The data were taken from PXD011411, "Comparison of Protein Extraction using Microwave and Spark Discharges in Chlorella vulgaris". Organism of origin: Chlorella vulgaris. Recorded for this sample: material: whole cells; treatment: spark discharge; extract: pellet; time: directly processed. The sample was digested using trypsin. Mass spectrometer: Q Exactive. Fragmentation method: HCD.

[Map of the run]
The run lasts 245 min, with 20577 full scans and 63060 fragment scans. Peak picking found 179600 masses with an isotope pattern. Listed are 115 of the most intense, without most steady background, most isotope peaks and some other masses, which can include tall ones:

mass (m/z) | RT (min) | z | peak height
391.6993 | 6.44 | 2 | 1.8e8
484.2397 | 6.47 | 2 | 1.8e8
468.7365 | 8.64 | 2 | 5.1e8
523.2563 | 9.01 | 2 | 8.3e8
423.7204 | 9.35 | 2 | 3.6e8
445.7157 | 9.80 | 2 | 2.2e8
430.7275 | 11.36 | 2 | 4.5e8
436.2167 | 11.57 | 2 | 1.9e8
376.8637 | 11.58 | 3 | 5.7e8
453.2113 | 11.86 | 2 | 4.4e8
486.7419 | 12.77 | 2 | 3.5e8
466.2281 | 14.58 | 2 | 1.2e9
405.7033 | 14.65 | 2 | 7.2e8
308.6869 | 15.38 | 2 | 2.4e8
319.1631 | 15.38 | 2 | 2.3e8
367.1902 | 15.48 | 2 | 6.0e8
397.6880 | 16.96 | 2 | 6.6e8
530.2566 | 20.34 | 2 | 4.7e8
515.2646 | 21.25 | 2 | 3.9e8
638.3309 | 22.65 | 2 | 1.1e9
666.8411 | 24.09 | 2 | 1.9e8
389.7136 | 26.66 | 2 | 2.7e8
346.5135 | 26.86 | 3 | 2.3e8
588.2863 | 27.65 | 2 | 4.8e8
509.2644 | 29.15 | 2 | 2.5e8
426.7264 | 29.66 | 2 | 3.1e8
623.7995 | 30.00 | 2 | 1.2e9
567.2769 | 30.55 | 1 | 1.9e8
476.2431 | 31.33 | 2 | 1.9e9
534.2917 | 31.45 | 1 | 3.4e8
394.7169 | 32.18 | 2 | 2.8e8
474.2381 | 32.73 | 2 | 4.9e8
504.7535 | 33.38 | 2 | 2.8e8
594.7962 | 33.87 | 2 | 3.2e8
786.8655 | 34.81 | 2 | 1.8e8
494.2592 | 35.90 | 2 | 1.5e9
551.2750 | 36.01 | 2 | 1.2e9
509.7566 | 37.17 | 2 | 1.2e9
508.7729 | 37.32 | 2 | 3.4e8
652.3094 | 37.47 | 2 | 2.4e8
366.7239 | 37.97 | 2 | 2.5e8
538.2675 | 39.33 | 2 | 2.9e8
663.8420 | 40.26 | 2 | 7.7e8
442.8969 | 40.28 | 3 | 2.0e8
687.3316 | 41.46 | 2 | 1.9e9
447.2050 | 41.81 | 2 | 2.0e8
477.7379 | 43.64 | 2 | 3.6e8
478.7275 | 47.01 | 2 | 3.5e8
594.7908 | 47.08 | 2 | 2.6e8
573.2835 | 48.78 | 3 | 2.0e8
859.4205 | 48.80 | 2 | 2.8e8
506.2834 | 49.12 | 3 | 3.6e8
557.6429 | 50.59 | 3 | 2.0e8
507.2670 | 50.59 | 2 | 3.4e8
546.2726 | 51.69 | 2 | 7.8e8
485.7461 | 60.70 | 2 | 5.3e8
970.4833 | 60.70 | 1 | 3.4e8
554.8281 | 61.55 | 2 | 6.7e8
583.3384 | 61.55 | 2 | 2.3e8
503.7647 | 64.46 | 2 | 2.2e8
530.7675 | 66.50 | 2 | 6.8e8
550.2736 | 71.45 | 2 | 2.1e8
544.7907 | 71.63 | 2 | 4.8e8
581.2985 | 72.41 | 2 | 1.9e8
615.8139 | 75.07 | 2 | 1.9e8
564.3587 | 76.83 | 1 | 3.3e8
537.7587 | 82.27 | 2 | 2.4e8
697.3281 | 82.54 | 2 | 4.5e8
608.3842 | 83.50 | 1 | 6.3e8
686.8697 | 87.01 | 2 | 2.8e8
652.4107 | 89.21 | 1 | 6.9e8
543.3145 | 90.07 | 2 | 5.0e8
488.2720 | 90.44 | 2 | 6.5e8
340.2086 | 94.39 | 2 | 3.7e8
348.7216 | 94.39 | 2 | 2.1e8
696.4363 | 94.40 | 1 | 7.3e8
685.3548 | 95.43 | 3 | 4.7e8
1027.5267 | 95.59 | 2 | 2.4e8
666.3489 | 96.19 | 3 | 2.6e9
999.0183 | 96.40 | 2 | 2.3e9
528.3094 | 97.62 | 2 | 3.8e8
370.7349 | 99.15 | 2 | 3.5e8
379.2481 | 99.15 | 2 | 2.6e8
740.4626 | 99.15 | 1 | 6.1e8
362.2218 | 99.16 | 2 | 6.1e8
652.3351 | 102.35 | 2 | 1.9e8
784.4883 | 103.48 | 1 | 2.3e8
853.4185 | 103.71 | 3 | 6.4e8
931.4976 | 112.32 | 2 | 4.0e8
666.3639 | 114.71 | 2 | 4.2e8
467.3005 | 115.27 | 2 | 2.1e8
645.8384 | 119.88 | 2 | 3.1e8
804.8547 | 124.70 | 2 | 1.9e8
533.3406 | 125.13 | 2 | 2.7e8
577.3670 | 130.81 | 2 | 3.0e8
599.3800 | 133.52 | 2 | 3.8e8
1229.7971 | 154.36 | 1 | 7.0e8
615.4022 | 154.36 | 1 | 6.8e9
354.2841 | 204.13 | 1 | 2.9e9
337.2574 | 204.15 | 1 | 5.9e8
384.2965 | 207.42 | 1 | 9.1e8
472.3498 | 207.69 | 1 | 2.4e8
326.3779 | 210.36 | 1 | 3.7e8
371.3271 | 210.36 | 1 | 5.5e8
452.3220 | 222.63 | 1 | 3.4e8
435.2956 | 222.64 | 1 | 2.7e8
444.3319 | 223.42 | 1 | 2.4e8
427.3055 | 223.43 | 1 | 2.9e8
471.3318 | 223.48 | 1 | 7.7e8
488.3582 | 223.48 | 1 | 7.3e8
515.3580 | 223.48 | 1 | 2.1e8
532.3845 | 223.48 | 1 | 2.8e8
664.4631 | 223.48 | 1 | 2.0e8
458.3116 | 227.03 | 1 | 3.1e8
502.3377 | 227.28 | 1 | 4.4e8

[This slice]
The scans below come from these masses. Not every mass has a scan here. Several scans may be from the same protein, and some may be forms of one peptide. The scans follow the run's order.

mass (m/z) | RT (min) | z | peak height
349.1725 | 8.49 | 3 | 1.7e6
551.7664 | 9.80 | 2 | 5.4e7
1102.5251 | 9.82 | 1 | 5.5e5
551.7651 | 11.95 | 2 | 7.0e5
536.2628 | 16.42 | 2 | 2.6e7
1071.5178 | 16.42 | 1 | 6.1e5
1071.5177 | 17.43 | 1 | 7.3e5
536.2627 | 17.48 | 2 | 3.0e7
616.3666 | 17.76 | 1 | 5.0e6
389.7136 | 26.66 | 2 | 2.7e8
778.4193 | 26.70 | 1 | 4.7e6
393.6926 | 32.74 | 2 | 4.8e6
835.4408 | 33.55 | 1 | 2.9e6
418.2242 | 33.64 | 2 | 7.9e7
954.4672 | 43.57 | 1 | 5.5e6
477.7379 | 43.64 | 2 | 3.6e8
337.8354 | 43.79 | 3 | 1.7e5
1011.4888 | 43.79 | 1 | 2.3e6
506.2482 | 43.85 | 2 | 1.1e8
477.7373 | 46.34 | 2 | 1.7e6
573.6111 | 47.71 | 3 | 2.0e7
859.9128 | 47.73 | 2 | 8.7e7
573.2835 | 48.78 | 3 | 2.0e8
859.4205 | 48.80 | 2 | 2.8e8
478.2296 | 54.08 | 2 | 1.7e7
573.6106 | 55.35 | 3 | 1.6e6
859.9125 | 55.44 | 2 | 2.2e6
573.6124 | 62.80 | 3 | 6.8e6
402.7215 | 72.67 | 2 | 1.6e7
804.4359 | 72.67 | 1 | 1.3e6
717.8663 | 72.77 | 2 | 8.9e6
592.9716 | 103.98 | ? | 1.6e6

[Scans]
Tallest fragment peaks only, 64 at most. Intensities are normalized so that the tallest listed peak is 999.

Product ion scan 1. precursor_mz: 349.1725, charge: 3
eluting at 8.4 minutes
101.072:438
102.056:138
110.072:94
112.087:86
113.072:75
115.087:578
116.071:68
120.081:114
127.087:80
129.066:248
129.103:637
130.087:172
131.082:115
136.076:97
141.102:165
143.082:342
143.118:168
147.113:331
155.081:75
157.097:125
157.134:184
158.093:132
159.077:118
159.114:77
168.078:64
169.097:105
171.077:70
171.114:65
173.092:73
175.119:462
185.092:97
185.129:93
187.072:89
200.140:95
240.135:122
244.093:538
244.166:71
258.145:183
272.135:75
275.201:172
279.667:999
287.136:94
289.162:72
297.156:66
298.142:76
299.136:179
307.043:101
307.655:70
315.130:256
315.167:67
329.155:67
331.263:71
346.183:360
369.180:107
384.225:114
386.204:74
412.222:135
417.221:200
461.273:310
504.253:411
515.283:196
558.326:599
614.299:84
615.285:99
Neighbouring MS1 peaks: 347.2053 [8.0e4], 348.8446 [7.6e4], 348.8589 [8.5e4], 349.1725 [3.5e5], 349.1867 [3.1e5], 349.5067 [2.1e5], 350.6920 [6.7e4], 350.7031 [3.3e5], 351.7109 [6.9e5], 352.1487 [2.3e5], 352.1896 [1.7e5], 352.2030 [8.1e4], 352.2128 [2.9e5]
Assigned peaks:
mz,ion
175.119,y(1) +R
289.162,y(2) +N
346.183,y(3) +G
417.221,y(4) +A
504.253,y(5) +S
129.066,b(2) +AG
244.093,b(3) +D
315.130,b(4) +A
158.093,y(1)-NH3
272.135,y(2)-NH3
329.155,y(3)-NH3
614.299,y(6)-H2O
615.285,y(6)-NH3
307.655,y(6)-H2O++
101.072,a(2)
287.136,a(4)
297.156,int VQS-H2O
315.167,int VQS
386.204,int AVQS
112.087,immonium R-NH3
Putative peptide: AGDAVQSAGNR
Conf.: almost certain
Source protein: Antifreeze protein (D9Q98_007846, A0A9D4THN4)

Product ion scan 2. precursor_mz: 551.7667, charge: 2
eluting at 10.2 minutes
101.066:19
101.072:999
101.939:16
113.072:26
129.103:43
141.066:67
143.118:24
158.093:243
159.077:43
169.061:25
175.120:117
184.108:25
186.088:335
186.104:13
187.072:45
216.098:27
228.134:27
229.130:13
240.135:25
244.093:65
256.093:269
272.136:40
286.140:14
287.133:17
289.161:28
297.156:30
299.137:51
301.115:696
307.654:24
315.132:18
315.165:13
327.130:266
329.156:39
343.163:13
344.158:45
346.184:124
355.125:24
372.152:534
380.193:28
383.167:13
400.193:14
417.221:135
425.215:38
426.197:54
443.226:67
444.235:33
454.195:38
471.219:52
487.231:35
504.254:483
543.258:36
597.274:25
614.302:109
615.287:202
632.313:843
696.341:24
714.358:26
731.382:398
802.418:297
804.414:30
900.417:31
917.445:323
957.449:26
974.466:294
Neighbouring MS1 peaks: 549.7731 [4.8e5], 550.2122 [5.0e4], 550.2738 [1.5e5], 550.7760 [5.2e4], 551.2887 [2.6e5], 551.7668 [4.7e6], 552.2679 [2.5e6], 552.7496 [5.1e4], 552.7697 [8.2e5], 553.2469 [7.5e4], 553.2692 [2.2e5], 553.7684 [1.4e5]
Against scan 1, this peptide measures about 57.02 Da heavier. Shared peaks include that scan's y(1), y(2), y(3), y(4) and y(5). Shifted by that mass: scan 1's b(2) to 186.088, b(3) to 301.115, b(4) to 372.152.
Assigned peaks:
mz,ion
175.120,y(1) +R
289.161,y(2) +N
346.184,y(3) +G
417.221,y(4) +A
504.254,y(5) +S
632.313,y(6) +Q
731.382,y(7) +V
802.418,y(8) +A
917.445,y(9) +D
974.466,y(10) +G
186.088,b(2) +(cam)-AG
301.115,b(3) +D
372.152,b(4) +A
471.219,b(5) +V
272.136,y(2)-NH3
329.156,y(3)-NH3
400.193,y(4)-NH3
487.231,y(5)-NH3
614.302,y(6)-H2O
615.287,y(6)-NH3
307.654,y(6)-H2O++
714.358,y(7)-NH3
900.417,y(9)-NH3
957.449,y(10)-NH3
101.072,a(1)
158.093,a(2)
344.158,a(4)
443.226,a(5)
543.258,prec-NH3++
141.066,int SA-H2O
159.077,int SA
187.072,int DA
216.098,int QS
228.134,int VQ
244.093,int GDA
286.140,int DAV
287.133,int QSA
297.156,int VQS-H2O
315.165,int VQS
343.163,int GDAV
Putative peptide: (cam)-AGDAVQSAGNR
Conf.: highly likely
Source protein: Antifreeze protein (D9Q98_007846, A0A9D4THN4)

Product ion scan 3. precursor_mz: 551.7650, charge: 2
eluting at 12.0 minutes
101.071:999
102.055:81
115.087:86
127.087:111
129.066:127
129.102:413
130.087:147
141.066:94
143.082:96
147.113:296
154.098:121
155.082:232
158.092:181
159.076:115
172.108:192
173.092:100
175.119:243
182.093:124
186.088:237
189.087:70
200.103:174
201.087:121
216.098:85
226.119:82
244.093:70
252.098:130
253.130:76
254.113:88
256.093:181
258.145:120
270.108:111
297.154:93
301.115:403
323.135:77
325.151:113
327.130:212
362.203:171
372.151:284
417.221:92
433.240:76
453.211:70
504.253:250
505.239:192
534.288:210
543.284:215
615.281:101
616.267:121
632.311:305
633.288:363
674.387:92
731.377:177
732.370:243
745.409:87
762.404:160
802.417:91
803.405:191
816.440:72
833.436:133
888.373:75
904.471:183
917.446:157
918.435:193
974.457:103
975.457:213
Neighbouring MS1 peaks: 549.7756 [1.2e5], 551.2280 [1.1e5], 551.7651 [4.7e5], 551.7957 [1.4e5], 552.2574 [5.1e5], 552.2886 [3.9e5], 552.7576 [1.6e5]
Same precursor as scan 2, but 2 min later. Recurring here: that scan's y(1), y(4), y(5), y(6), y(7), y(8), y(9) and y(10).
Assigned peaks:
mz,ion
175.119,y(1) +R
417.221,y(4) +AGN
504.253,y(5) +S
632.311,y(6) +Q
731.377,y(7) +V
802.417,y(8) +A
917.446,y(9) +D
974.457,y(10) +G
129.066,b(1) +(cam)-A
186.088,b(2) +G
301.115,b(3) +D
372.151,b(4) +A
615.281,y(6)-NH3
453.211,b(5)-H2O
101.071,a(1)
158.092,a(2)
216.098,int SAG
244.093,int GDA
Putative peptide: (cam)-AGDAVQSAGNR
Conf.: highly likely
Source protein: Antifreeze protein (D9Q98_007846, A0A9D4THN4)

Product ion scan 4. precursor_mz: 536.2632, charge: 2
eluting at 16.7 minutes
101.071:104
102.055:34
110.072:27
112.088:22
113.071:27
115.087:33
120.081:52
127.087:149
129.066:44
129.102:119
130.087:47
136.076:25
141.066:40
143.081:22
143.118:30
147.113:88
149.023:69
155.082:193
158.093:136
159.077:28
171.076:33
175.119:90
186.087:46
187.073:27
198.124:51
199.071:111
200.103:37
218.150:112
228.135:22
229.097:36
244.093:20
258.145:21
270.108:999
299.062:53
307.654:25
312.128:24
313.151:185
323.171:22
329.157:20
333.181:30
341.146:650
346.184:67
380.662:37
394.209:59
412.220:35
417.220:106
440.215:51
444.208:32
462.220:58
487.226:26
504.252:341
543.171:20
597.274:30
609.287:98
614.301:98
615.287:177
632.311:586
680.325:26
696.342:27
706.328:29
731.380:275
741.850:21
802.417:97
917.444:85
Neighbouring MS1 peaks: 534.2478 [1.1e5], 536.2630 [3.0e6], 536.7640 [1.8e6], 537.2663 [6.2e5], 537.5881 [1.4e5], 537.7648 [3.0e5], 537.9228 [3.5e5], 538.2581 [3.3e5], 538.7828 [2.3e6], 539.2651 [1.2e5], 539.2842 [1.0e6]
Against scan 1, this peptide measures about 26.02 Da heavier. Recurring here: that scan's y(1), y(3), y(4) and y(5). Moved by the same mass: scan 1's b(2) to 155.082, b(3) to 270.108, b(4) to 341.146.
Assigned peaks:
mz,ion
175.119,y(1) +R
346.184,y(3) +GN
417.220,y(4) +A
504.252,y(5) +S
632.311,y(6) +Q
731.380,y(7) +V
802.417,y(8) +A
917.444,y(9) +D
155.082,b(2) +(+26)-AG
270.108,b(3) +D
341.146,b(4) +A
440.215,b(5) +V
158.093,y(1)-NH3
329.157,y(3)-NH3
487.226,y(5)-NH3
614.301,y(6)-H2O
615.287,y(6)-NH3
307.654,y(6)-H2O++
127.087,a(2)
313.151,a(4)
412.220,a(5)
129.066,int AG
141.066,int SA-H2O
159.077,int SA
187.073,int DA
228.135,int VQ
244.093,int GDA
101.071,immonium Q
112.088,immonium R-NH3
Putative peptide: (+26)-AGDAVQSAGNR
Conf.: highly likely
Source protein: Antifreeze protein (D9Q98_007846, A0A9D4THN4)

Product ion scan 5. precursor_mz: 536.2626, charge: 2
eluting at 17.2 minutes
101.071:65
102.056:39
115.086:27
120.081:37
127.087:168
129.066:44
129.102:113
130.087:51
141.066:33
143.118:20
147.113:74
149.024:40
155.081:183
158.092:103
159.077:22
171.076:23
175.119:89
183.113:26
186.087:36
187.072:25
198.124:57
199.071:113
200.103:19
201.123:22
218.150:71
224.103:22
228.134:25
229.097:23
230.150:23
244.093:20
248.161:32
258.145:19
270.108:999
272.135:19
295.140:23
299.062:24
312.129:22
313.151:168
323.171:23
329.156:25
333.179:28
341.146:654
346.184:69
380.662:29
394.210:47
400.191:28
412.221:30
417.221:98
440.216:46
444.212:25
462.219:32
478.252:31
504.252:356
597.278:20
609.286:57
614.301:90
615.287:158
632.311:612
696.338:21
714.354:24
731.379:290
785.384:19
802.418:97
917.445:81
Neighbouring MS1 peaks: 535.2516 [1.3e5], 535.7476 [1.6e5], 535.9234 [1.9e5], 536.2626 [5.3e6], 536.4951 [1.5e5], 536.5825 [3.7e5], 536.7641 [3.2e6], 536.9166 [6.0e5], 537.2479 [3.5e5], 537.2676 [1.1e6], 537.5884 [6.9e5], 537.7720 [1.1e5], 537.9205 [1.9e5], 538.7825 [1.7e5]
The same precursor as scan 4. Shared peaks include that scan's y(1), y(3), y(4), y(5), y(6), y(7), y(8) and y(9).
Assigned peaks:
mz,ion
175.119,y(1) +R
346.184,y(3) +GN
417.221,y(4) +A
504.252,y(5) +S
632.311,y(6) +Q
731.379,y(7) +V
802.418,y(8) +A
917.445,y(9) +D
155.081,b(2) +(+26)-AG
270.108,b(3) +D
341.146,b(4) +A
440.216,b(5) +V
158.092,y(1)-NH3
272.135,y(2)-NH3
329.156,y(3)-NH3
400.191,y(4)-NH3
614.301,y(6)-H2O
615.287,y(6)-NH3
714.354,y(7)-NH3
785.384,y(8)-NH3
127.087,a(2)
313.151,a(4)
412.221,a(5)
129.066,int AG
141.066,int SA-H2O
159.077,int SA
187.072,int DA
228.134,int VQ
244.093,int GDA
101.071,immonium Q
Putative peptide: (+26)-AGDAVQSAGNR
Conf.: highly likely
Source protein: Antifreeze protein (D9Q98_007846, A0A9D4THN4)

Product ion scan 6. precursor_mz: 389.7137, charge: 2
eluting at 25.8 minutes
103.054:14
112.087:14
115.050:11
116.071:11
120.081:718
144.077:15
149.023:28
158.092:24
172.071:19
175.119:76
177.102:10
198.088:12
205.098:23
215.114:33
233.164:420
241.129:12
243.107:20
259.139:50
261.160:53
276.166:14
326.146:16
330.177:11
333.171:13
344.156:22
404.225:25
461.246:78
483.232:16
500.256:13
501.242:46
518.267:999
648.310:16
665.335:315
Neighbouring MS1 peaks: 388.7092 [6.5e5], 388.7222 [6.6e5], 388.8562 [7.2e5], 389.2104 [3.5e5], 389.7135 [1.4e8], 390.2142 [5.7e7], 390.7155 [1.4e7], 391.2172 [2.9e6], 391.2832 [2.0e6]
Assigned peaks:
mz,ion
175.119,y(1) +R
276.166,y(2) +T
404.225,y(4) +GA
461.246,y(5) +G
518.267,y(6) +G
665.335,y(7) +F
333.171,y(7)++
261.160,b(2) +LF
158.092,y(1)-NH3
259.139,y(2)-NH3
330.177,y(3)-NH3
500.256,y(6)-H2O
501.242,y(6)-NH3
648.310,y(7)-NH3
233.164,a(2)
115.050,int GG
172.071,int GGG
177.102,int FG-CO
205.098,int FG
243.107,int GGGA
112.087,immonium R-NH3
120.081,immonium F
Putative peptide: LFGGGATR
Conf.: almost certain
Source protein: Antifreeze protein (D9Q98_007846, A0A9D4THN4)

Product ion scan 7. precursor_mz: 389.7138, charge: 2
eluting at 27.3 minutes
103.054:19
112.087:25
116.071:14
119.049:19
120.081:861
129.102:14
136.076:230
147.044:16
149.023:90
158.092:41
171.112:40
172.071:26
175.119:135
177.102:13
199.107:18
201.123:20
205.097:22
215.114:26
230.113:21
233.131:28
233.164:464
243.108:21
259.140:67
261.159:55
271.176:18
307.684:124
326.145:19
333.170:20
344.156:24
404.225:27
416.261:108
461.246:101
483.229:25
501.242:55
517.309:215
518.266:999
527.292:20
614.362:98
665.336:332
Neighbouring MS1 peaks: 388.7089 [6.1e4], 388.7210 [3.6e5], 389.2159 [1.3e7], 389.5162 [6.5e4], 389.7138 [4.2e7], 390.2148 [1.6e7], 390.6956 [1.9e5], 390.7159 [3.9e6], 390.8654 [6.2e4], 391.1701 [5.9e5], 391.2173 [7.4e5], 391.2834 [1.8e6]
The same precursor as scan 6, but 2 min later. Shared peaks include scan 6's b(2), y(1), y(4), y(5), y(6), y(7) and y(7)++.
Assigned peaks:
mz,ion
175.119,y(1) +R
404.225,y(4) +GAT
461.246,y(5) +G
518.266,y(6) +G
665.336,y(7) +F
333.170,y(7)++
261.159,b(2) +LF
158.092,y(1)-NH3
259.140,y(2)-NH3
501.242,y(6)-NH3
233.164,a(2)
172.071,int GGG
177.102,int FG-CO
205.097,int FG
230.113,int GAT
243.108,int GGGA
112.087,immonium R-NH3
120.081,immonium F
Putative peptide: LFGGGATR
Conf.: almost certain
Source protein: Antifreeze protein (D9Q98_007846, A0A9D4THN4)

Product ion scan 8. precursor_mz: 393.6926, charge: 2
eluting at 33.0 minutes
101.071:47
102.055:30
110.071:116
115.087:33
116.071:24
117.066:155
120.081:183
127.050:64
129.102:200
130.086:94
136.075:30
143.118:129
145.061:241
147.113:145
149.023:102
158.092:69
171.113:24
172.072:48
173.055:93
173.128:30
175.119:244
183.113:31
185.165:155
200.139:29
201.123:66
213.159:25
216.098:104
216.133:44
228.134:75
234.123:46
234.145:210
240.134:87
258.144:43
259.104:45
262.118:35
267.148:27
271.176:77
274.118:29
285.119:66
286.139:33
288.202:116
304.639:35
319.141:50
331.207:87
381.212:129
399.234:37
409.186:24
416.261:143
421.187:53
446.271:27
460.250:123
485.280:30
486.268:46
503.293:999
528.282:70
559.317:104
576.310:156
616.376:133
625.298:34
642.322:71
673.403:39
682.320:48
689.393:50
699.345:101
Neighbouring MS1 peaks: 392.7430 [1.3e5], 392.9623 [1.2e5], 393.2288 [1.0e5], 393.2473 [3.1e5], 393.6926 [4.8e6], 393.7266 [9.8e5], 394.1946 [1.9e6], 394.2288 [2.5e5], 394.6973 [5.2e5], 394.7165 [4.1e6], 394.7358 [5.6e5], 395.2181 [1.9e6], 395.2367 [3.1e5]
Assigned peaks:
mz,ion
147.113,y(1) +K
234.145,y(2) +S
381.212,y(3) +F
528.282,y(4) +F
642.322,y(5) +N
699.345,y(6) +G
145.061,b(2) +SG
259.104,b(3) +N
129.102,y(1)-H2O
130.086,y(1)-NH3
216.133,y(2)-H2O
625.298,y(5)-NH3
682.320,y(6)-NH3
127.050,b(2)-H2O
117.066,a(2)
319.141,int GNF
409.186,int NFF
120.081,immonium F
Putative peptide: SGNFFSK
Conf.: almost certain
Source protein: Antifreeze protein (D9Q98_007846, A0A9D4THN4)

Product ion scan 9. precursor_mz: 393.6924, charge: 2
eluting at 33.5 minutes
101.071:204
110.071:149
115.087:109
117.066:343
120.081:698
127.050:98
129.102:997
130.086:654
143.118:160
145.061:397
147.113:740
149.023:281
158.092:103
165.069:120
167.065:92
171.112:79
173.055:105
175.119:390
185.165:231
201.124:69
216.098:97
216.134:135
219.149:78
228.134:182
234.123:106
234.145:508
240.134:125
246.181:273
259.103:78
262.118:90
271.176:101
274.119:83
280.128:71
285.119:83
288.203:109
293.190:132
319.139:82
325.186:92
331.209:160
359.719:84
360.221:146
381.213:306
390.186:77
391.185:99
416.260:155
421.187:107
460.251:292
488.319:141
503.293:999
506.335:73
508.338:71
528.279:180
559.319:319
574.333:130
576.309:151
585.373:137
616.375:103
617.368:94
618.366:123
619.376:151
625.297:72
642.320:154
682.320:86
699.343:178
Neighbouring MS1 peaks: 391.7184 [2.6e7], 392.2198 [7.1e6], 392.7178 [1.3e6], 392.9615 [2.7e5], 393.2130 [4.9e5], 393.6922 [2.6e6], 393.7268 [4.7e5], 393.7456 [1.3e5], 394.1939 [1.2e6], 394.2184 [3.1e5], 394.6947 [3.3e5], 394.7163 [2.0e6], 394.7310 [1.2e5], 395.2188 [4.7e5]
Same precursor as scan 8. The peaks in common include that scan's b(2), b(3), y(1), y(2), y(3), y(4), y(5) and y(6).
Assigned peaks:
mz,ion
147.113,y(1) +K
234.145,y(2) +S
381.213,y(3) +F
528.279,y(4) +F
642.320,y(5) +N
699.343,y(6) +G
145.061,b(2) +SG
259.103,b(3) +N
129.102,y(1)-H2O
130.086,y(1)-NH3
216.134,y(2)-H2O
625.297,y(5)-NH3
682.320,y(6)-NH3
127.050,b(2)-H2O
117.066,a(2)
319.139,int GNF
120.081,immonium F
Putative peptide: SGNFFSK
Conf.: almost certain
Source protein: Antifreeze protein (D9Q98_007846, A0A9D4THN4)

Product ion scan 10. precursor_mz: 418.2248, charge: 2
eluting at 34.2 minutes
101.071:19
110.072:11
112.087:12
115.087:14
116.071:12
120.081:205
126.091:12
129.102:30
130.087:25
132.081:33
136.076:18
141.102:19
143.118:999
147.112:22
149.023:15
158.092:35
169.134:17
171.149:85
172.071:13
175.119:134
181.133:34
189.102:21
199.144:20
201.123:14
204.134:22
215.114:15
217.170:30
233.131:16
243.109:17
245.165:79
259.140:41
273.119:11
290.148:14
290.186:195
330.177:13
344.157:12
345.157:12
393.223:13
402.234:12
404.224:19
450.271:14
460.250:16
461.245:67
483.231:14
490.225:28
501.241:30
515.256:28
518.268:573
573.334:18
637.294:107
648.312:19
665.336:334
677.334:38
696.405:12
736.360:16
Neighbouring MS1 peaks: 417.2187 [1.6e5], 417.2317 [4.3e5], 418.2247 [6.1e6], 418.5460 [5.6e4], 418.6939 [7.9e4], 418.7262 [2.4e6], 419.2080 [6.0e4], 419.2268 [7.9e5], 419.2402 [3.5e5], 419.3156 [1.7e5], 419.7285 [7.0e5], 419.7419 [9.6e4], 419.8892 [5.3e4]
Compared with scan 7, the neutral mass is about 57.02 Da heavier. Shared peaks include scan 7's y(1), y(4), y(5), y(6) and y(7).
Assigned peaks:
mz,ion
175.119,y(1) +R
404.224,y(4) +GAT
461.245,y(5) +G
518.268,y(6) +G
665.336,y(7) +F
158.092,y(1)-NH3
259.140,y(2)-NH3
330.177,y(3)-NH3
501.241,y(6)-NH3
648.312,y(7)-NH3
143.118,a(1)
290.186,a(2)
172.071,int GGG
243.109,int GGGA
112.087,immonium R-NH3
120.081,immonium F
Putative peptide: (cam)-LFGGGATR
Conf.: highly likely
Source protein: Antifreeze protein (D9Q98_007846, A0A9D4THN4)

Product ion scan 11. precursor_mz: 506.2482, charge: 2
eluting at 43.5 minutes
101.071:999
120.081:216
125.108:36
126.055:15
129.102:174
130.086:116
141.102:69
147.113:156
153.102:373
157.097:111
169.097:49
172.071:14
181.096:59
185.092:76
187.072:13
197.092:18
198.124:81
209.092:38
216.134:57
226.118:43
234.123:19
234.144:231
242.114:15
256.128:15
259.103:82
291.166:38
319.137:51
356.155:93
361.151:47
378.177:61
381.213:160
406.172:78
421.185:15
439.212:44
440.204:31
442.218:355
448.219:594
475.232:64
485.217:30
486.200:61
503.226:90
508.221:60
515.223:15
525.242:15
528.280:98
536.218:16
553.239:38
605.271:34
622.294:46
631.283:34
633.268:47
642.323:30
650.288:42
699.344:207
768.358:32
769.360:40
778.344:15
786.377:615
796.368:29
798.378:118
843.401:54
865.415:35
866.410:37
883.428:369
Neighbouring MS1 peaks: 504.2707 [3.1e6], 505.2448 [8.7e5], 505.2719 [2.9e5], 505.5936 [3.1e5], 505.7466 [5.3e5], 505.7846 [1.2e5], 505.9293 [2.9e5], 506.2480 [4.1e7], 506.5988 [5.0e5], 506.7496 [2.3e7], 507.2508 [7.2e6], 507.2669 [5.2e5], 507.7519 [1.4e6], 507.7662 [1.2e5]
Compared with scan 8, the neutral mass is about 225.11 Da heavier. The peaks in common include that scan's y(1), y(2), y(3), y(4), y(5) and y(6).
Assigned peaks:
mz,ion
147.113,y(1) +K
234.144,y(2) +S
381.213,y(3) +F
528.280,y(4) +F
642.323,y(5) +N
699.344,y(6) +G
786.377,y(7) +S
883.428,y(8) +P
442.218,y(8)++
226.118,b(2) +(cam)-AP
631.283,b(6)
778.344,b(7) +F
129.102,y(1)-H2O
130.086,y(1)-NH3
216.134,y(2)-H2O
256.128,y(4)-NH3++
865.415,y(8)-H2O
866.410,y(8)-NH3
101.071,a(1)
198.124,a(2)
157.097,int PS-CO
172.071,int GN
185.092,int PS
242.114,int PSG
259.103,int SGN
319.137,int GNF
356.155,int PSGN
406.172,int SGNF
503.226,int PSGNF
650.288,int PSGNFF
120.081,immonium F
Putative peptide: (cam)-APSGNFFSK
Conf.: highly likely
Source protein: Antifreeze protein (D9Q98_007846, A0A9D4THN4)

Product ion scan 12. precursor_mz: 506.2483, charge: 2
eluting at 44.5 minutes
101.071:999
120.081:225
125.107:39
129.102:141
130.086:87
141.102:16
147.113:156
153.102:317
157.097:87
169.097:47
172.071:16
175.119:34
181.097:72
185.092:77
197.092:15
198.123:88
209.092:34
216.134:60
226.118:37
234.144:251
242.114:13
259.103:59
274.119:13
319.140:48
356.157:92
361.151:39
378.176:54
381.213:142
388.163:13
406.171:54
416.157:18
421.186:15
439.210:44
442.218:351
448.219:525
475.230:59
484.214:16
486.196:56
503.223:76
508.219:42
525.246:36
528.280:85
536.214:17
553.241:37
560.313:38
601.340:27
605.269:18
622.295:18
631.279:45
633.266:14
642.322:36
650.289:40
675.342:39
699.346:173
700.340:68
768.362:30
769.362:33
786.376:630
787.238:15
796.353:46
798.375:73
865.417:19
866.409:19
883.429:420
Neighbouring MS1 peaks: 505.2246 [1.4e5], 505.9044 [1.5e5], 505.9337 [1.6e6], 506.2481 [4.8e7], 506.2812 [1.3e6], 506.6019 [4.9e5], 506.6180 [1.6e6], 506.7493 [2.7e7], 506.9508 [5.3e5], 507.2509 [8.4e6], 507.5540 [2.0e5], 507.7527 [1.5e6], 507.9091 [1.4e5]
Same precursor as scan 11. The peaks in common include scan 11's y(2), y(3), y(4), y(5), y(6), y(7), y(8) and y(8)++.
Assigned peaks:
mz,ion
147.113,y(1) +K
234.144,y(2) +S
381.213,y(3) +F
528.280,y(4) +F
642.322,y(5) +N
699.346,y(6) +G
786.376,y(7) +S
883.429,y(8) +P
442.218,y(8)++
226.118,b(2) +(cam)-AP
484.214,b(5) +SGN
631.279,b(6) +F
129.102,y(1)-H2O
130.086,y(1)-NH3
216.134,y(2)-H2O
768.362,y(7)-H2O
865.417,y(8)-H2O
866.409,y(8)-NH3
101.071,a(1)
198.123,a(2)
157.097,int PS-CO
172.071,int GN
185.092,int PS
242.114,int PSG
259.103,int SGN
319.140,int GNF
356.157,int PSGN
406.171,int SGNF
503.223,int PSGNF
650.289,int PSGNFF
120.081,immonium F
Putative peptide: (cam)-APSGNFFSK
Conf.: highly likely
Source protein: Antifreeze protein (D9Q98_007846, A0A9D4THN4)

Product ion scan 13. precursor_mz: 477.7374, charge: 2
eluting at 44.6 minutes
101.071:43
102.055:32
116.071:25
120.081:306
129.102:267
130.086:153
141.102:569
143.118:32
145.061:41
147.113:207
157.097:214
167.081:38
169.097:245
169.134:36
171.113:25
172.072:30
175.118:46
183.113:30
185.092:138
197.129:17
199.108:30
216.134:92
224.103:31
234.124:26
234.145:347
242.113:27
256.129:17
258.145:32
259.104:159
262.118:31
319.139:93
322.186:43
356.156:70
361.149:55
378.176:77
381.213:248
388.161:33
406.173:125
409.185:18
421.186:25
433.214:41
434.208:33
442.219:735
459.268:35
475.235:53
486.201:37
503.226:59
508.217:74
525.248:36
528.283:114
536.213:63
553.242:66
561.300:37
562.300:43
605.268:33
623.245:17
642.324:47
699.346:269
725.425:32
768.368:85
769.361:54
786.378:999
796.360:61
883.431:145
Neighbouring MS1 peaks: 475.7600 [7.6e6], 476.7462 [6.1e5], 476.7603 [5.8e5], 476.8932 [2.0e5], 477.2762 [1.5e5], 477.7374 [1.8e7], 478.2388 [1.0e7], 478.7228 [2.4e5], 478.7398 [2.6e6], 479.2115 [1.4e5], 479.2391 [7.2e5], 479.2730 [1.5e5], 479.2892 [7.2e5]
Compared with scan 11, this peptide measures about 57.02 Da lighter. The peaks in common include scan 11's y(2), y(3), y(4), y(5), y(6), y(7), y(8) and y(8)++. Moved by the same mass: scan 11's b(2) to 169.097.
Assigned peaks:
mz,ion
147.113,y(1) +K
234.145,y(2) +S
381.213,y(3) +F
528.283,y(4) +F
642.324,y(5) +N
699.346,y(6) +G
786.378,y(7) +S
883.431,y(8) +P
442.219,y(8)++
169.097,b(2) +AP
256.129,b(3) +S
129.102,y(1)-H2O
130.086,y(1)-NH3
216.134,y(2)-H2O
768.368,y(7)-H2O
433.214,y(8)-H2O++
409.185,b(5)-H2O
141.102,a(2)
145.061,int SG
157.097,int PS-CO
167.081,int PS-H2O
172.072,int GN
185.092,int PS
224.103,int PSG-H2O
234.124,int NF-CO
242.113,int PSG
259.104,int SGN
262.118,int NF
319.139,int GNF
356.156,int PSGN
406.173,int SGNF
503.226,int PSGNF
120.081,immonium F
Putative peptide: APSGNFFSK
Conf.: almost certain
Source protein: Antifreeze protein (D9Q98_007846, A0A9D4THN4)

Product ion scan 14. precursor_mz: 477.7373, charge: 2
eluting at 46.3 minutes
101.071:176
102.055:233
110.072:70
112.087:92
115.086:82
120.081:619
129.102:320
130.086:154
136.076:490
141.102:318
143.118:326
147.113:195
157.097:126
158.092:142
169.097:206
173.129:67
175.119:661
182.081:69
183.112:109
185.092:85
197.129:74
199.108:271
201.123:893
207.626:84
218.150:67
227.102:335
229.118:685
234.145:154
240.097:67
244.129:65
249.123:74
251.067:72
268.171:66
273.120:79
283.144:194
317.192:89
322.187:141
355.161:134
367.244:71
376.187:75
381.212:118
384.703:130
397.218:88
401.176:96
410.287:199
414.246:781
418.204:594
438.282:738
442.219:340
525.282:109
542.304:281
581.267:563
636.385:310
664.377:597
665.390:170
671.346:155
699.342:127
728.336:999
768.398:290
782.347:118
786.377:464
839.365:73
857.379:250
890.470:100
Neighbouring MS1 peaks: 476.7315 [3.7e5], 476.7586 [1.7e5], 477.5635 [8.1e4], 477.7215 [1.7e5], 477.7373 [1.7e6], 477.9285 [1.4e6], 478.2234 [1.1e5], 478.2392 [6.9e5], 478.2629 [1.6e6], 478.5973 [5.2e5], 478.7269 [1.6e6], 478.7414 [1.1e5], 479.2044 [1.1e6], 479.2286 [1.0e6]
The same precursor as scan 13, but 2 min later. Shared peaks include scan 13's b(2), y(1), y(2), y(3), y(6), y(7) and y(8)++.
Assigned peaks:
mz,ion
147.113,y(1) +K
234.145,y(2) +S
381.212,y(3) +F
699.342,y(6) +GNF
786.377,y(7) +S
442.219,y(8)++ +P
169.097,b(2) +AP
129.102,y(1)-H2O
130.086,y(1)-NH3
141.102,a(2)
120.081,immonium F
Putative peptide: APSGNFFSK
Conf.: almost certain
Source protein: Antifreeze protein (D9Q98_007846, A0A9D4THN4)
Further peaks fit a co-eluting peptide: RPLAPEPEQPAAR (3+), giving y(1) 175.119, y(3) 317.192, b(3) 367.244, y(4) 414.246, b(4) 438.282, y(5) 542.304, b(6) 664.377, y(6) 671.346, y(7) 768.398, b(8) 890.470

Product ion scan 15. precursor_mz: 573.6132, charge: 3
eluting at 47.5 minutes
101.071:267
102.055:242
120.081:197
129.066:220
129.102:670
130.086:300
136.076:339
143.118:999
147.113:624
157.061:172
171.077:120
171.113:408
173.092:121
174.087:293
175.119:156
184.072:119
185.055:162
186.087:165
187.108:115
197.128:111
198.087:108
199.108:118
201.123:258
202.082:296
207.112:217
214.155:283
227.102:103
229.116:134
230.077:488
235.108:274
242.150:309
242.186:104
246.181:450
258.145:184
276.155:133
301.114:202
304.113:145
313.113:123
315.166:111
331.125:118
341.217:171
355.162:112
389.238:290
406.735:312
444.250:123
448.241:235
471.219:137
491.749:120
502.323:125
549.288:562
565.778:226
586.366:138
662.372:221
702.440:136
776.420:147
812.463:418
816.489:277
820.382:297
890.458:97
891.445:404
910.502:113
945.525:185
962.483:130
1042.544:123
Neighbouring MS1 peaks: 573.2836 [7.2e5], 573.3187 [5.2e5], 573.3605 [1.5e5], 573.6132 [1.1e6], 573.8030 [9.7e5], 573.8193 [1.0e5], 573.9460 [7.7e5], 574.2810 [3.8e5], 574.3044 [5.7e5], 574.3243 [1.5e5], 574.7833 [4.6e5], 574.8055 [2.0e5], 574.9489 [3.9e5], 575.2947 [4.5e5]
Assigned peaks:
mz,ion
147.113,y(1) +K
246.181,y(2) +V
448.241,y(4) +SD
549.288,y(5) +T
662.372,y(6) +I
776.420,y(7) +N
891.445,y(8) +N(deam)
962.483,y(9) +A
171.113,b(2) +AV
471.219,b(5) +DNA
129.102,y(1)-H2O
130.086,y(1)-NH3
143.118,a(2)
258.145,a(3)
301.114,int DNA
304.113,int TSD
101.071,immonium Q
Putative peptide: AVDNAGQTAN(deam)NITSDVK
Conf.: highly likely
Also possible: AVDNAGQTANN(deam)ITSDVK, less likely
Too few site-determining ions to place the modification firmly.
Source protein: Antifreeze protein (D9Q98_007846, A0A9D4THN4)

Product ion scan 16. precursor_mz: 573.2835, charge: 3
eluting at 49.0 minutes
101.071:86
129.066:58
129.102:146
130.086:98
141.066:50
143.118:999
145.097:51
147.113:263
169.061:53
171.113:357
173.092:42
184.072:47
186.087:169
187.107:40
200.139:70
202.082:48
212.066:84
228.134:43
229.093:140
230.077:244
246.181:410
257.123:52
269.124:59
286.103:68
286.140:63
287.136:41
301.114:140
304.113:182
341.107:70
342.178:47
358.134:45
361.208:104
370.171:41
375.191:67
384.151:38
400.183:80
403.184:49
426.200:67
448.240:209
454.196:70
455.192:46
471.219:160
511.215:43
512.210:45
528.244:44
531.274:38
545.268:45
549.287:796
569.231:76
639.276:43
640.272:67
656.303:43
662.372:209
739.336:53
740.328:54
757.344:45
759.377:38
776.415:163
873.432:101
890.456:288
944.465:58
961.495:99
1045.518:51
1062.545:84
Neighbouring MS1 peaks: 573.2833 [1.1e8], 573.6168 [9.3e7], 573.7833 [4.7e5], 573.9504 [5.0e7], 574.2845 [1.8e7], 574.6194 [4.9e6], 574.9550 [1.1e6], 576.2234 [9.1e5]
Relative to scan 15, this peptide measures about 0.99 Da lighter. Recurring here: scan 15's b(2), b(5), y(1), y(2), y(4), y(5), y(6) and y(7). Shifted by that mass: scan 15's y(8) to 890.456, y(9) to 961.495.
Assigned peaks:
mz,ion
147.113,y(1) +K
246.181,y(2) +V
361.208,y(3) +D
448.240,y(4) +S
549.287,y(5) +T
662.372,y(6) +I
776.415,y(7) +N
890.456,y(8) +N
961.495,y(9) +A
1062.545,y(10) +T
171.113,b(2) +AV
286.140,b(3) +D
400.183,b(4) +N
471.219,b(5) +A
528.244,b(6) +G
656.303,b(7) +Q
757.344,b(8) +T
129.102,y(1)-H2O
130.086,y(1)-NH3
531.274,y(5)-H2O
873.432,y(8)-NH3
944.465,y(9)-NH3
1045.518,y(10)-NH3
454.196,b(5)-NH3
511.215,b(6)-NH3
639.276,b(7)-NH3
739.336,b(8)-H2O
143.118,a(2)
129.066,int AG
145.097,int TA-CO
173.092,int TA
186.087,int NA
200.139,int NI-CO
202.082,int DN-CO
228.134,int NI
229.093,int NN
230.077,int DN
257.123,int AGQ
269.124,int GQT-H2O
286.103,int TSD-H2O
287.136,int GQT
301.114,int DNA
304.113,int TSD
342.178,int NNI
358.134,int DNAG
403.184,int TSDV
101.071,immonium Q
Putative peptide: AVDNAGQTANNITSDVK
Conf.: almost certain
Source protein: Antifreeze protein (D9Q98_007846, A0A9D4THN4)

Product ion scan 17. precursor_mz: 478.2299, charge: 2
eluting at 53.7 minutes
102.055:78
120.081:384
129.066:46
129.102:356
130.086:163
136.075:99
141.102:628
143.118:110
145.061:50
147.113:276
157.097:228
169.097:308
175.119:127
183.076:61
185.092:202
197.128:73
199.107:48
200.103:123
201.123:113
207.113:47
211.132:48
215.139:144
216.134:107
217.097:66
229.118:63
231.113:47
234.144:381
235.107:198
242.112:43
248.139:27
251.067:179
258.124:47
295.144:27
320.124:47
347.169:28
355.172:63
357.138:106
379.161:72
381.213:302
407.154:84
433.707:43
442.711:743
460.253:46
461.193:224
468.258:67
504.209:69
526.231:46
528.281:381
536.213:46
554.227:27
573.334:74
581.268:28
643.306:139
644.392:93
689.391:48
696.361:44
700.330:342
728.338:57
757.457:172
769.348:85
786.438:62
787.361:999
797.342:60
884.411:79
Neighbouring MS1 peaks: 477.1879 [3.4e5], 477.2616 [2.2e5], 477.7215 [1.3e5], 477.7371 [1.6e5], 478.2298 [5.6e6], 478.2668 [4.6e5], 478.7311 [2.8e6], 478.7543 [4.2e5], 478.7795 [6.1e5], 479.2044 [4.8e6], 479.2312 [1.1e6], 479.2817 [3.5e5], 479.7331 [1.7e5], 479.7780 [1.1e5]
Relative to scan 13, the neutral mass is about 0.99 Da heavier. The peaks in common include that scan's b(2), y(1), y(2), y(3) and y(4). Shifted by that mass, divided by the ion's charge: scan 13's y(5) to 643.306, y(6) to 700.330, y(7) to 787.361, y(8) to 884.411, y(8)++ to 442.711.
Assigned peaks:
mz,ion
147.113,y(1) +K
234.144,y(2) +S
381.213,y(3) +F
528.281,y(4) +F
643.306,y(5) +N(deam)
700.330,y(6) +G
787.361,y(7) +S
884.411,y(8) +P
442.711,y(8)++
169.097,b(2) +AP
129.102,y(1)-H2O
130.086,y(1)-NH3
216.134,y(2)-H2O
769.348,y(7)-H2O
433.707,y(8)-H2O++
141.102,a(2)
145.061,int SG
157.097,int PS-CO
185.092,int PS
207.113,int FS-CO
217.097,int FS-H2O
235.107,int FS
242.112,int PSG
295.144,int FF
320.124,int GN(deam)F
357.138,int PSGN(deam)
407.154,int SGN(deam)F
504.209,int PSGN(deam)F
120.081,immonium F
Putative peptide: APSGN(deam)FFSK
Conf.: almost certain
Source protein: Antifreeze protein (D9Q98_007846, A0A9D4THN4)

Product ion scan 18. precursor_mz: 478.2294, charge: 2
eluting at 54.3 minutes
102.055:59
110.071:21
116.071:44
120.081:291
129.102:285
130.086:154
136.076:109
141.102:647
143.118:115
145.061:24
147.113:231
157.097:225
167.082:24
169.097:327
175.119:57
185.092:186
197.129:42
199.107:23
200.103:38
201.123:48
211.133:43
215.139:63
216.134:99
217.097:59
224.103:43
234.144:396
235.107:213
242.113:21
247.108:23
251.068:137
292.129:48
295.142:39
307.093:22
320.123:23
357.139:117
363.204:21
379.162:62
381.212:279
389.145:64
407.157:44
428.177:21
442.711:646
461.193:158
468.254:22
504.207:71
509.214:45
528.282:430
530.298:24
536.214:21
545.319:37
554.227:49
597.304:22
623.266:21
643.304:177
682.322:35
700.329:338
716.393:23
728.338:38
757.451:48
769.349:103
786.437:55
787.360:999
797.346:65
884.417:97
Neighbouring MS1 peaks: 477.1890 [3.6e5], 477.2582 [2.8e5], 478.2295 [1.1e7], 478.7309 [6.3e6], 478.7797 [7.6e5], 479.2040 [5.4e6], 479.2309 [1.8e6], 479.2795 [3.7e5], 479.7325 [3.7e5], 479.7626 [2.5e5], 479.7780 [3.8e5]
Same precursor as scan 17. Shared peaks include scan 17's y(2), y(3), y(4), y(5), y(6), y(7), y(8) and y(8)++.
Assigned peaks:
mz,ion
147.113,y(1) +K
234.144,y(2) +S
381.212,y(3) +F
528.282,y(4) +F
643.304,y(5) +N(deam)
700.329,y(6) +G
787.360,y(7) +S
884.417,y(8) +P
442.711,y(8)++
169.097,b(2) +AP
428.177,b(5) +SGN(deam)
129.102,y(1)-H2O
130.086,y(1)-NH3
216.134,y(2)-H2O
363.204,y(3)-H2O
682.322,y(6)-H2O
769.349,y(7)-H2O
295.142,b(4)-H2O
141.102,a(2)
145.061,int SG
157.097,int PS-CO
167.082,int PS-H2O
185.092,int PS
217.097,int FS-H2O
224.103,int PSG-H2O
235.107,int FS
242.113,int PSG
320.123,int GN(deam)F
357.139,int PSGN(deam)
407.157,int SGN(deam)F
504.207,int PSGN(deam)F
120.081,immonium F
Putative peptide: APSGN(deam)FFSK
Conf.: almost certain
Source protein: Antifreeze protein (D9Q98_007846, A0A9D4THN4)

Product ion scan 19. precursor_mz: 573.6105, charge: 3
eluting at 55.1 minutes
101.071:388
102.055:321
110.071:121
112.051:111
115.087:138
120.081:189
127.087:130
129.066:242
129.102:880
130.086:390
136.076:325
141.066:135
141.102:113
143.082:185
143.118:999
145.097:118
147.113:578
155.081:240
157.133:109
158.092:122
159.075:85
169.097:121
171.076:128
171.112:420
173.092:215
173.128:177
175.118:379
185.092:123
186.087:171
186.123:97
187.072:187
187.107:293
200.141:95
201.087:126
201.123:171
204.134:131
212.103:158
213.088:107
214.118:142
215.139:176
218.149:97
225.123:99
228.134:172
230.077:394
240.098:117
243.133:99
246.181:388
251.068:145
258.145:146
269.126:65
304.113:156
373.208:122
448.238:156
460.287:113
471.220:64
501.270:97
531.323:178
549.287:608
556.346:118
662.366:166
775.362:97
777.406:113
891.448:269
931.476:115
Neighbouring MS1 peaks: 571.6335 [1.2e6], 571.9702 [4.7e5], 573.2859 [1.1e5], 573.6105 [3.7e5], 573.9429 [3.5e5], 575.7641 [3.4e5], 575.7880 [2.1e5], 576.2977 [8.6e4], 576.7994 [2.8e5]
Same precursor as scan 15, but 8 min later. A modification may sit on another residue here, which would move the fragments between the two sites. Shared peaks include scan 15's b(2), b(5), y(1), y(2), y(4), y(5), y(6) and y(8).
Assigned peaks:
mz,ion
147.113,y(1) +K
246.181,y(2) +V
448.238,y(4) +SD
549.287,y(5) +T
662.366,y(6) +I
891.448,y(8) +NN(deam)
171.112,b(2) +AV
471.220,b(5) +DNA
129.102,y(1)-H2O
130.086,y(1)-NH3
143.118,a(2)
258.145,a(3)
304.113,int TSD
101.071,immonium Q
Putative peptide: AVDNAGQTANN(deam)ITSDVK
Conf.: more likely than not
Also possible: AVDNAGQTAN(deam)NITSDVK, less likely
Too few site-determining ions to place the modification firmly.
Source protein: Antifreeze protein (D9Q98_007846, A0A9D4THN4)

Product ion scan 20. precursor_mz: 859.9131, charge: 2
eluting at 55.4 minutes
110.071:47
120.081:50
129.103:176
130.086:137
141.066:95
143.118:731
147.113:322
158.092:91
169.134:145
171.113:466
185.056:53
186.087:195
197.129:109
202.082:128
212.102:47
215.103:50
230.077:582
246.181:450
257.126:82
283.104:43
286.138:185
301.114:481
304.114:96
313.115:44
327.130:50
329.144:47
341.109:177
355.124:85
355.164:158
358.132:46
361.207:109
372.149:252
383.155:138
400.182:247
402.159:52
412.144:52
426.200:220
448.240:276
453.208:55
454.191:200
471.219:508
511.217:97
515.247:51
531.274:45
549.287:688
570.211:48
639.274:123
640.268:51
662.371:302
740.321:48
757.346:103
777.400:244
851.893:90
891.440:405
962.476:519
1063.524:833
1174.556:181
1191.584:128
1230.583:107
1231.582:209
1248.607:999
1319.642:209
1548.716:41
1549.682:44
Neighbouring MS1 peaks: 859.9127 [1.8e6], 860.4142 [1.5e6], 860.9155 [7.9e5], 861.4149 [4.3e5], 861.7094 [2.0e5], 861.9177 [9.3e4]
Same neutral mass as scan 15, in a different charge state, but 8 min later. A modification may sit on another residue here, which would move the fragments between the two sites. Recurring here: scan 15's b(5), y(1), y(2), y(4), y(5), y(6), y(8) and y(9).
Assigned peaks:
mz,ion
147.113,y(1) +K
246.181,y(2) +V
361.207,y(3) +D
448.240,y(4) +S
549.287,y(5) +T
662.371,y(6) +I
777.400,y(7) +N(deam)
891.440,y(8) +N
962.476,y(9) +A
1063.524,y(10) +T
1191.584,y(11) +Q
1248.607,y(12) +G
1319.642,y(13) +A
1548.716,y(15) +DN
171.113,b(2) +AV
286.138,b(3) +D
400.182,b(4) +N
471.219,b(5) +A
757.346,b(8) +GQT
129.103,y(1)-H2O
130.086,y(1)-NH3
531.274,y(5)-H2O
1174.556,y(11)-NH3
1230.583,y(12)-H2O
1231.582,y(12)-NH3
383.155,b(4)-NH3
453.208,b(5)-H2O
454.191,b(5)-NH3
511.217,b(6)-NH3
639.274,b(7)-NH3
740.321,b(8)-NH3
143.118,a(2)
158.092,int NA-CO
186.087,int NA
202.082,int DN-CO
215.103,int VD
230.077,int DN
257.126,int AGQ
301.114,int DNA
304.114,int TSD
329.144,int VDN
402.159,int TANN(deam)
Putative peptide: AVDNAGQTANN(deam)ITSDVK
Conf.: highly likely
Source protein: Antifreeze protein (D9Q98_007846, A0A9D4THN4)

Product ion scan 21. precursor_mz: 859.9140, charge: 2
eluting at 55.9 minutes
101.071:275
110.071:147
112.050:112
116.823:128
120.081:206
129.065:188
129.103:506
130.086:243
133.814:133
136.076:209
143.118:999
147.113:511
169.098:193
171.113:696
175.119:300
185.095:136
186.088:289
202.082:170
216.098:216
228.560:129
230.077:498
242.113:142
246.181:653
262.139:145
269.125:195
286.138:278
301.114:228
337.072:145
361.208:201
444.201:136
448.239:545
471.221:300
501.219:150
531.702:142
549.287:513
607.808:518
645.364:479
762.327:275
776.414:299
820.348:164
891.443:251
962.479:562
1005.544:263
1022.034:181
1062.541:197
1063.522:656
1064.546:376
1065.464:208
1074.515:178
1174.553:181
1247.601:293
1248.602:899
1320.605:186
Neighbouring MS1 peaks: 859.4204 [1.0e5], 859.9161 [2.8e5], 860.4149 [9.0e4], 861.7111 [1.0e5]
The same precursor as scan 20. A modification may sit on another residue here, which would move the fragments between the two sites. The peaks in common include that scan's y(2), y(3), y(4), y(5), y(8), y(9), y(10) and y(12).
Assigned peaks:
mz,ion
147.113,y(1) +K
246.181,y(2) +V
361.208,y(3) +D
448.239,y(4) +S
549.287,y(5) +T
776.414,y(7) +NI
891.443,y(8) +N(deam)
962.479,y(9) +A
1063.522,y(10) +T
1248.602,y(12) +GQ
171.113,b(2) +AV
286.138,b(3) +D
471.221,b(5) +NA
129.103,y(1)-H2O
130.086,y(1)-NH3
1174.553,y(11)-NH3
143.118,a(2)
129.065,int AG
186.088,int NA
202.082,int DN-CO
230.077,int DN
301.114,int DNA
101.071,immonium Q
Putative peptide: AVDNAGQTAN(deam)NITSDVK
Conf.: highly likely
Source protein: Antifreeze protein (D9Q98_007846, A0A9D4THN4)

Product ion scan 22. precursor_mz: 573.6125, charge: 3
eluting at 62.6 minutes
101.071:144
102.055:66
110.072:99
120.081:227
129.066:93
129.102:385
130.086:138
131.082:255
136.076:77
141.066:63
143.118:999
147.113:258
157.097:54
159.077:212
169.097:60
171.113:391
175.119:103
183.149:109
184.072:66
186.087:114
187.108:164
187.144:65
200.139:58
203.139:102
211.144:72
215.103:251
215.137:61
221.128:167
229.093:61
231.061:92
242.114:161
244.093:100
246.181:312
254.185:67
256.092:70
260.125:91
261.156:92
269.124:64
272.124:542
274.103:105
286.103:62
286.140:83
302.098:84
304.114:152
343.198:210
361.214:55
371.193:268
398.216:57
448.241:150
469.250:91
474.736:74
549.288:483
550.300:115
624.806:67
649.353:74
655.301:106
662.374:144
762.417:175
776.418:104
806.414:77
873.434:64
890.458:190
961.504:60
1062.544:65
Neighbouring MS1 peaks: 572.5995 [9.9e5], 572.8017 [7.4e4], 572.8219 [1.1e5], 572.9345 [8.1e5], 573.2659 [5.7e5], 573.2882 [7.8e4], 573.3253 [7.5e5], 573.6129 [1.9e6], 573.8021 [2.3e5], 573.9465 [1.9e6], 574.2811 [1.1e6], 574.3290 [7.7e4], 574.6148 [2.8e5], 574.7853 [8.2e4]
Assigned peaks:
mz,ion
147.113,y(1) +K
246.181,y(2) +V
448.241,y(4) +SD
549.288,y(5) +T
662.374,y(6) +I
776.418,y(7) +N
890.458,y(8) +N
961.504,y(9) +A
1062.544,y(10) +T
171.113,b(2) +AV
286.140,b(3) +D
129.102,y(1)-H2O
130.086,y(1)-NH3
343.198,y(3)-H2O
873.434,y(8)-NH3
143.118,a(2)
244.093,int N(deam)AG
286.103,int TSD-H2O
302.098,int DN(deam)A
304.114,int TSD
101.071,immonium Q
Putative peptide: AVDN(deam)AGQTANNITSDVK
Conf.: about even
Also possible: AVDNAGQ(deam)TANNITSDVK, about even; AVDNAGQTANNITSDVK at M+1, less likely
Source protein: Antifreeze protein (D9Q98_007846, A0A9D4THN4)

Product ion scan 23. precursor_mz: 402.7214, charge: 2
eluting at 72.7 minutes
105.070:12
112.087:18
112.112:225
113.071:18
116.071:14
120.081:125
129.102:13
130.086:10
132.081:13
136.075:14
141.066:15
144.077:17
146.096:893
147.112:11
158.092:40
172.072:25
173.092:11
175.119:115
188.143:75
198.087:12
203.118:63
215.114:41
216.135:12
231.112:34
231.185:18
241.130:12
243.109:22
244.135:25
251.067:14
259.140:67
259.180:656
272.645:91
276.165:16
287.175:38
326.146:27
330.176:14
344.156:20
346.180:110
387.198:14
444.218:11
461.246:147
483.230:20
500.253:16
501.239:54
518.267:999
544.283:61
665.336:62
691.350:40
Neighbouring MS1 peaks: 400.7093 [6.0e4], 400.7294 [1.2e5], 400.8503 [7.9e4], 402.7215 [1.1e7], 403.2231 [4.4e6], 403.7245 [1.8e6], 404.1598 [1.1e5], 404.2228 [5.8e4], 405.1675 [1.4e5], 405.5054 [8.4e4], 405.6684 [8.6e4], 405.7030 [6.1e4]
Relative to scan 7, this peptide measures about 26.02 Da heavier. Recurring here: that scan's y(1), y(5), y(6) and y(7). Moved by the same mass: scan 7's b(2) to 287.175.
Assigned peaks:
mz,ion
175.119,y(1) +R
276.165,y(2) +T
461.246,y(5) +GGA
518.267,y(6) +G
665.336,y(7) +F
287.175,b(2) +(+26)-LF
158.092,y(1)-NH3
259.140,y(2)-NH3
330.176,y(3)-NH3
387.198,y(4)-NH3
444.218,y(5)-NH3
500.253,y(6)-H2O
501.239,y(6)-NH3
112.112,a(1)
259.180,a(2)
172.072,int GGG
173.092,int AT
243.109,int GGGA
112.087,immonium R-NH3
120.081,immonium F
Putative peptide: (+26)-LFGGGATR
Conf.: highly likely
Source protein: Antifreeze protein (D9Q98_007846, A0A9D4THN4)

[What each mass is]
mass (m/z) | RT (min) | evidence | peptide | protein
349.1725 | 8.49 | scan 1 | AGDAVQSAGNR | Antifreeze protein (A0A9D4THN4)
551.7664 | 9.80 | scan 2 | (cam)-AGDAVQSAGNR | Antifreeze protein (A0A9D4THN4)
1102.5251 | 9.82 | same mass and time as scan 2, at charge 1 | (cam)-AGDAVQSAGNR | Antifreeze protein (A0A9D4THN4)
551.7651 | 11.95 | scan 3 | (cam)-AGDAVQSAGNR | Antifreeze protein (A0A9D4THN4)
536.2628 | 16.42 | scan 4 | (+26)-AGDAVQSAGNR | Antifreeze protein (A0A9D4THN4)
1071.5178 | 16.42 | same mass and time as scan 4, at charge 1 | (+26)-AGDAVQSAGNR | Antifreeze protein (A0A9D4THN4)
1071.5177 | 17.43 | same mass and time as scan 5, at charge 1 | (+26)-AGDAVQSAGNR | Antifreeze protein (A0A9D4THN4)
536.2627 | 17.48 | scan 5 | (+26)-AGDAVQSAGNR | Antifreeze protein (A0A9D4THN4)
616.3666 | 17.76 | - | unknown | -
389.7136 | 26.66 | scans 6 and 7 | LFGGGATR | Antifreeze protein (A0A9D4THN4)
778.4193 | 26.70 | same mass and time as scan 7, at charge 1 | LFGGGATR | Antifreeze protein (A0A9D4THN4)
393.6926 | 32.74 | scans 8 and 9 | SGNFFSK | Antifreeze protein (A0A9D4THN4)
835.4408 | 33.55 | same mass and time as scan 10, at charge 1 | (cam)-LFGGGATR | Antifreeze protein (A0A9D4THN4)
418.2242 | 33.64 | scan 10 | (cam)-LFGGGATR | Antifreeze protein (A0A9D4THN4)
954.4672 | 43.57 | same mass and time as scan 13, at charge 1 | APSGNFFSK | Antifreeze protein (A0A9D4THN4)
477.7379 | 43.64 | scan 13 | APSGNFFSK | Antifreeze protein (A0A9D4THN4)
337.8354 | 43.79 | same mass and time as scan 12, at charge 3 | (cam)-APSGNFFSK | Antifreeze protein (A0A9D4THN4)
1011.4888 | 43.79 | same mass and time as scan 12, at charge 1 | (cam)-APSGNFFSK | Antifreeze protein (A0A9D4THN4)
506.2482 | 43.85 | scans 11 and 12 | (cam)-APSGNFFSK | Antifreeze protein (A0A9D4THN4)
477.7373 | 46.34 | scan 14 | APSGNFFSK | Antifreeze protein (A0A9D4THN4)
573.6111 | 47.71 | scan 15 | AVDNAGQTAN(deam)NITSDVK (site uncertain) | Antifreeze protein (A0A9D4THN4)
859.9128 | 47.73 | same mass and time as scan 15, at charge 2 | AVDNAGQTAN(deam)NITSDVK (site uncertain) | Antifreeze protein (A0A9D4THN4)
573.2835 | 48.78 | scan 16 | AVDNAGQTANNITSDVK | Antifreeze protein (A0A9D4THN4)
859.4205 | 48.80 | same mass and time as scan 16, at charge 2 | AVDNAGQTANNITSDVK | Antifreeze protein (A0A9D4THN4)
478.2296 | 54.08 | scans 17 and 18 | APSGN(deam)FFSK | Antifreeze protein (A0A9D4THN4)
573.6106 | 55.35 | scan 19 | AVDNAGQTANN(deam)ITSDVK (site uncertain) | Antifreeze protein (A0A9D4THN4)
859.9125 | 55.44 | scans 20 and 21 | AVDNAGQTANN(deam)ITSDVK | Antifreeze protein (A0A9D4THN4)
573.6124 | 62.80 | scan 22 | AVDN(deam)AGQTANNITSDVK (modification uncertain) | Antifreeze protein (A0A9D4THN4)
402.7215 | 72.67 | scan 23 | (+26)-LFGGGATR | Antifreeze protein (A0A9D4THN4)
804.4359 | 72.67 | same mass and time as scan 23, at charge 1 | (+26)-LFGGGATR | Antifreeze protein (A0A9D4THN4)
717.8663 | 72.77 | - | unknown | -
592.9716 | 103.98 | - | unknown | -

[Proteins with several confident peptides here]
- Scans 1, 2, 3, 4, 5, 6, 7, 8, 9, 10, 11, 12, 13, 14, 15, 16, 17, 18, 19, 20, 21, 22 and 23: 5 peptides of Antifreeze protein (D9Q98_007846, A0A9D4THN4). These scans cover residues 202-212, 217-233 and 249-265 of its 276 residues.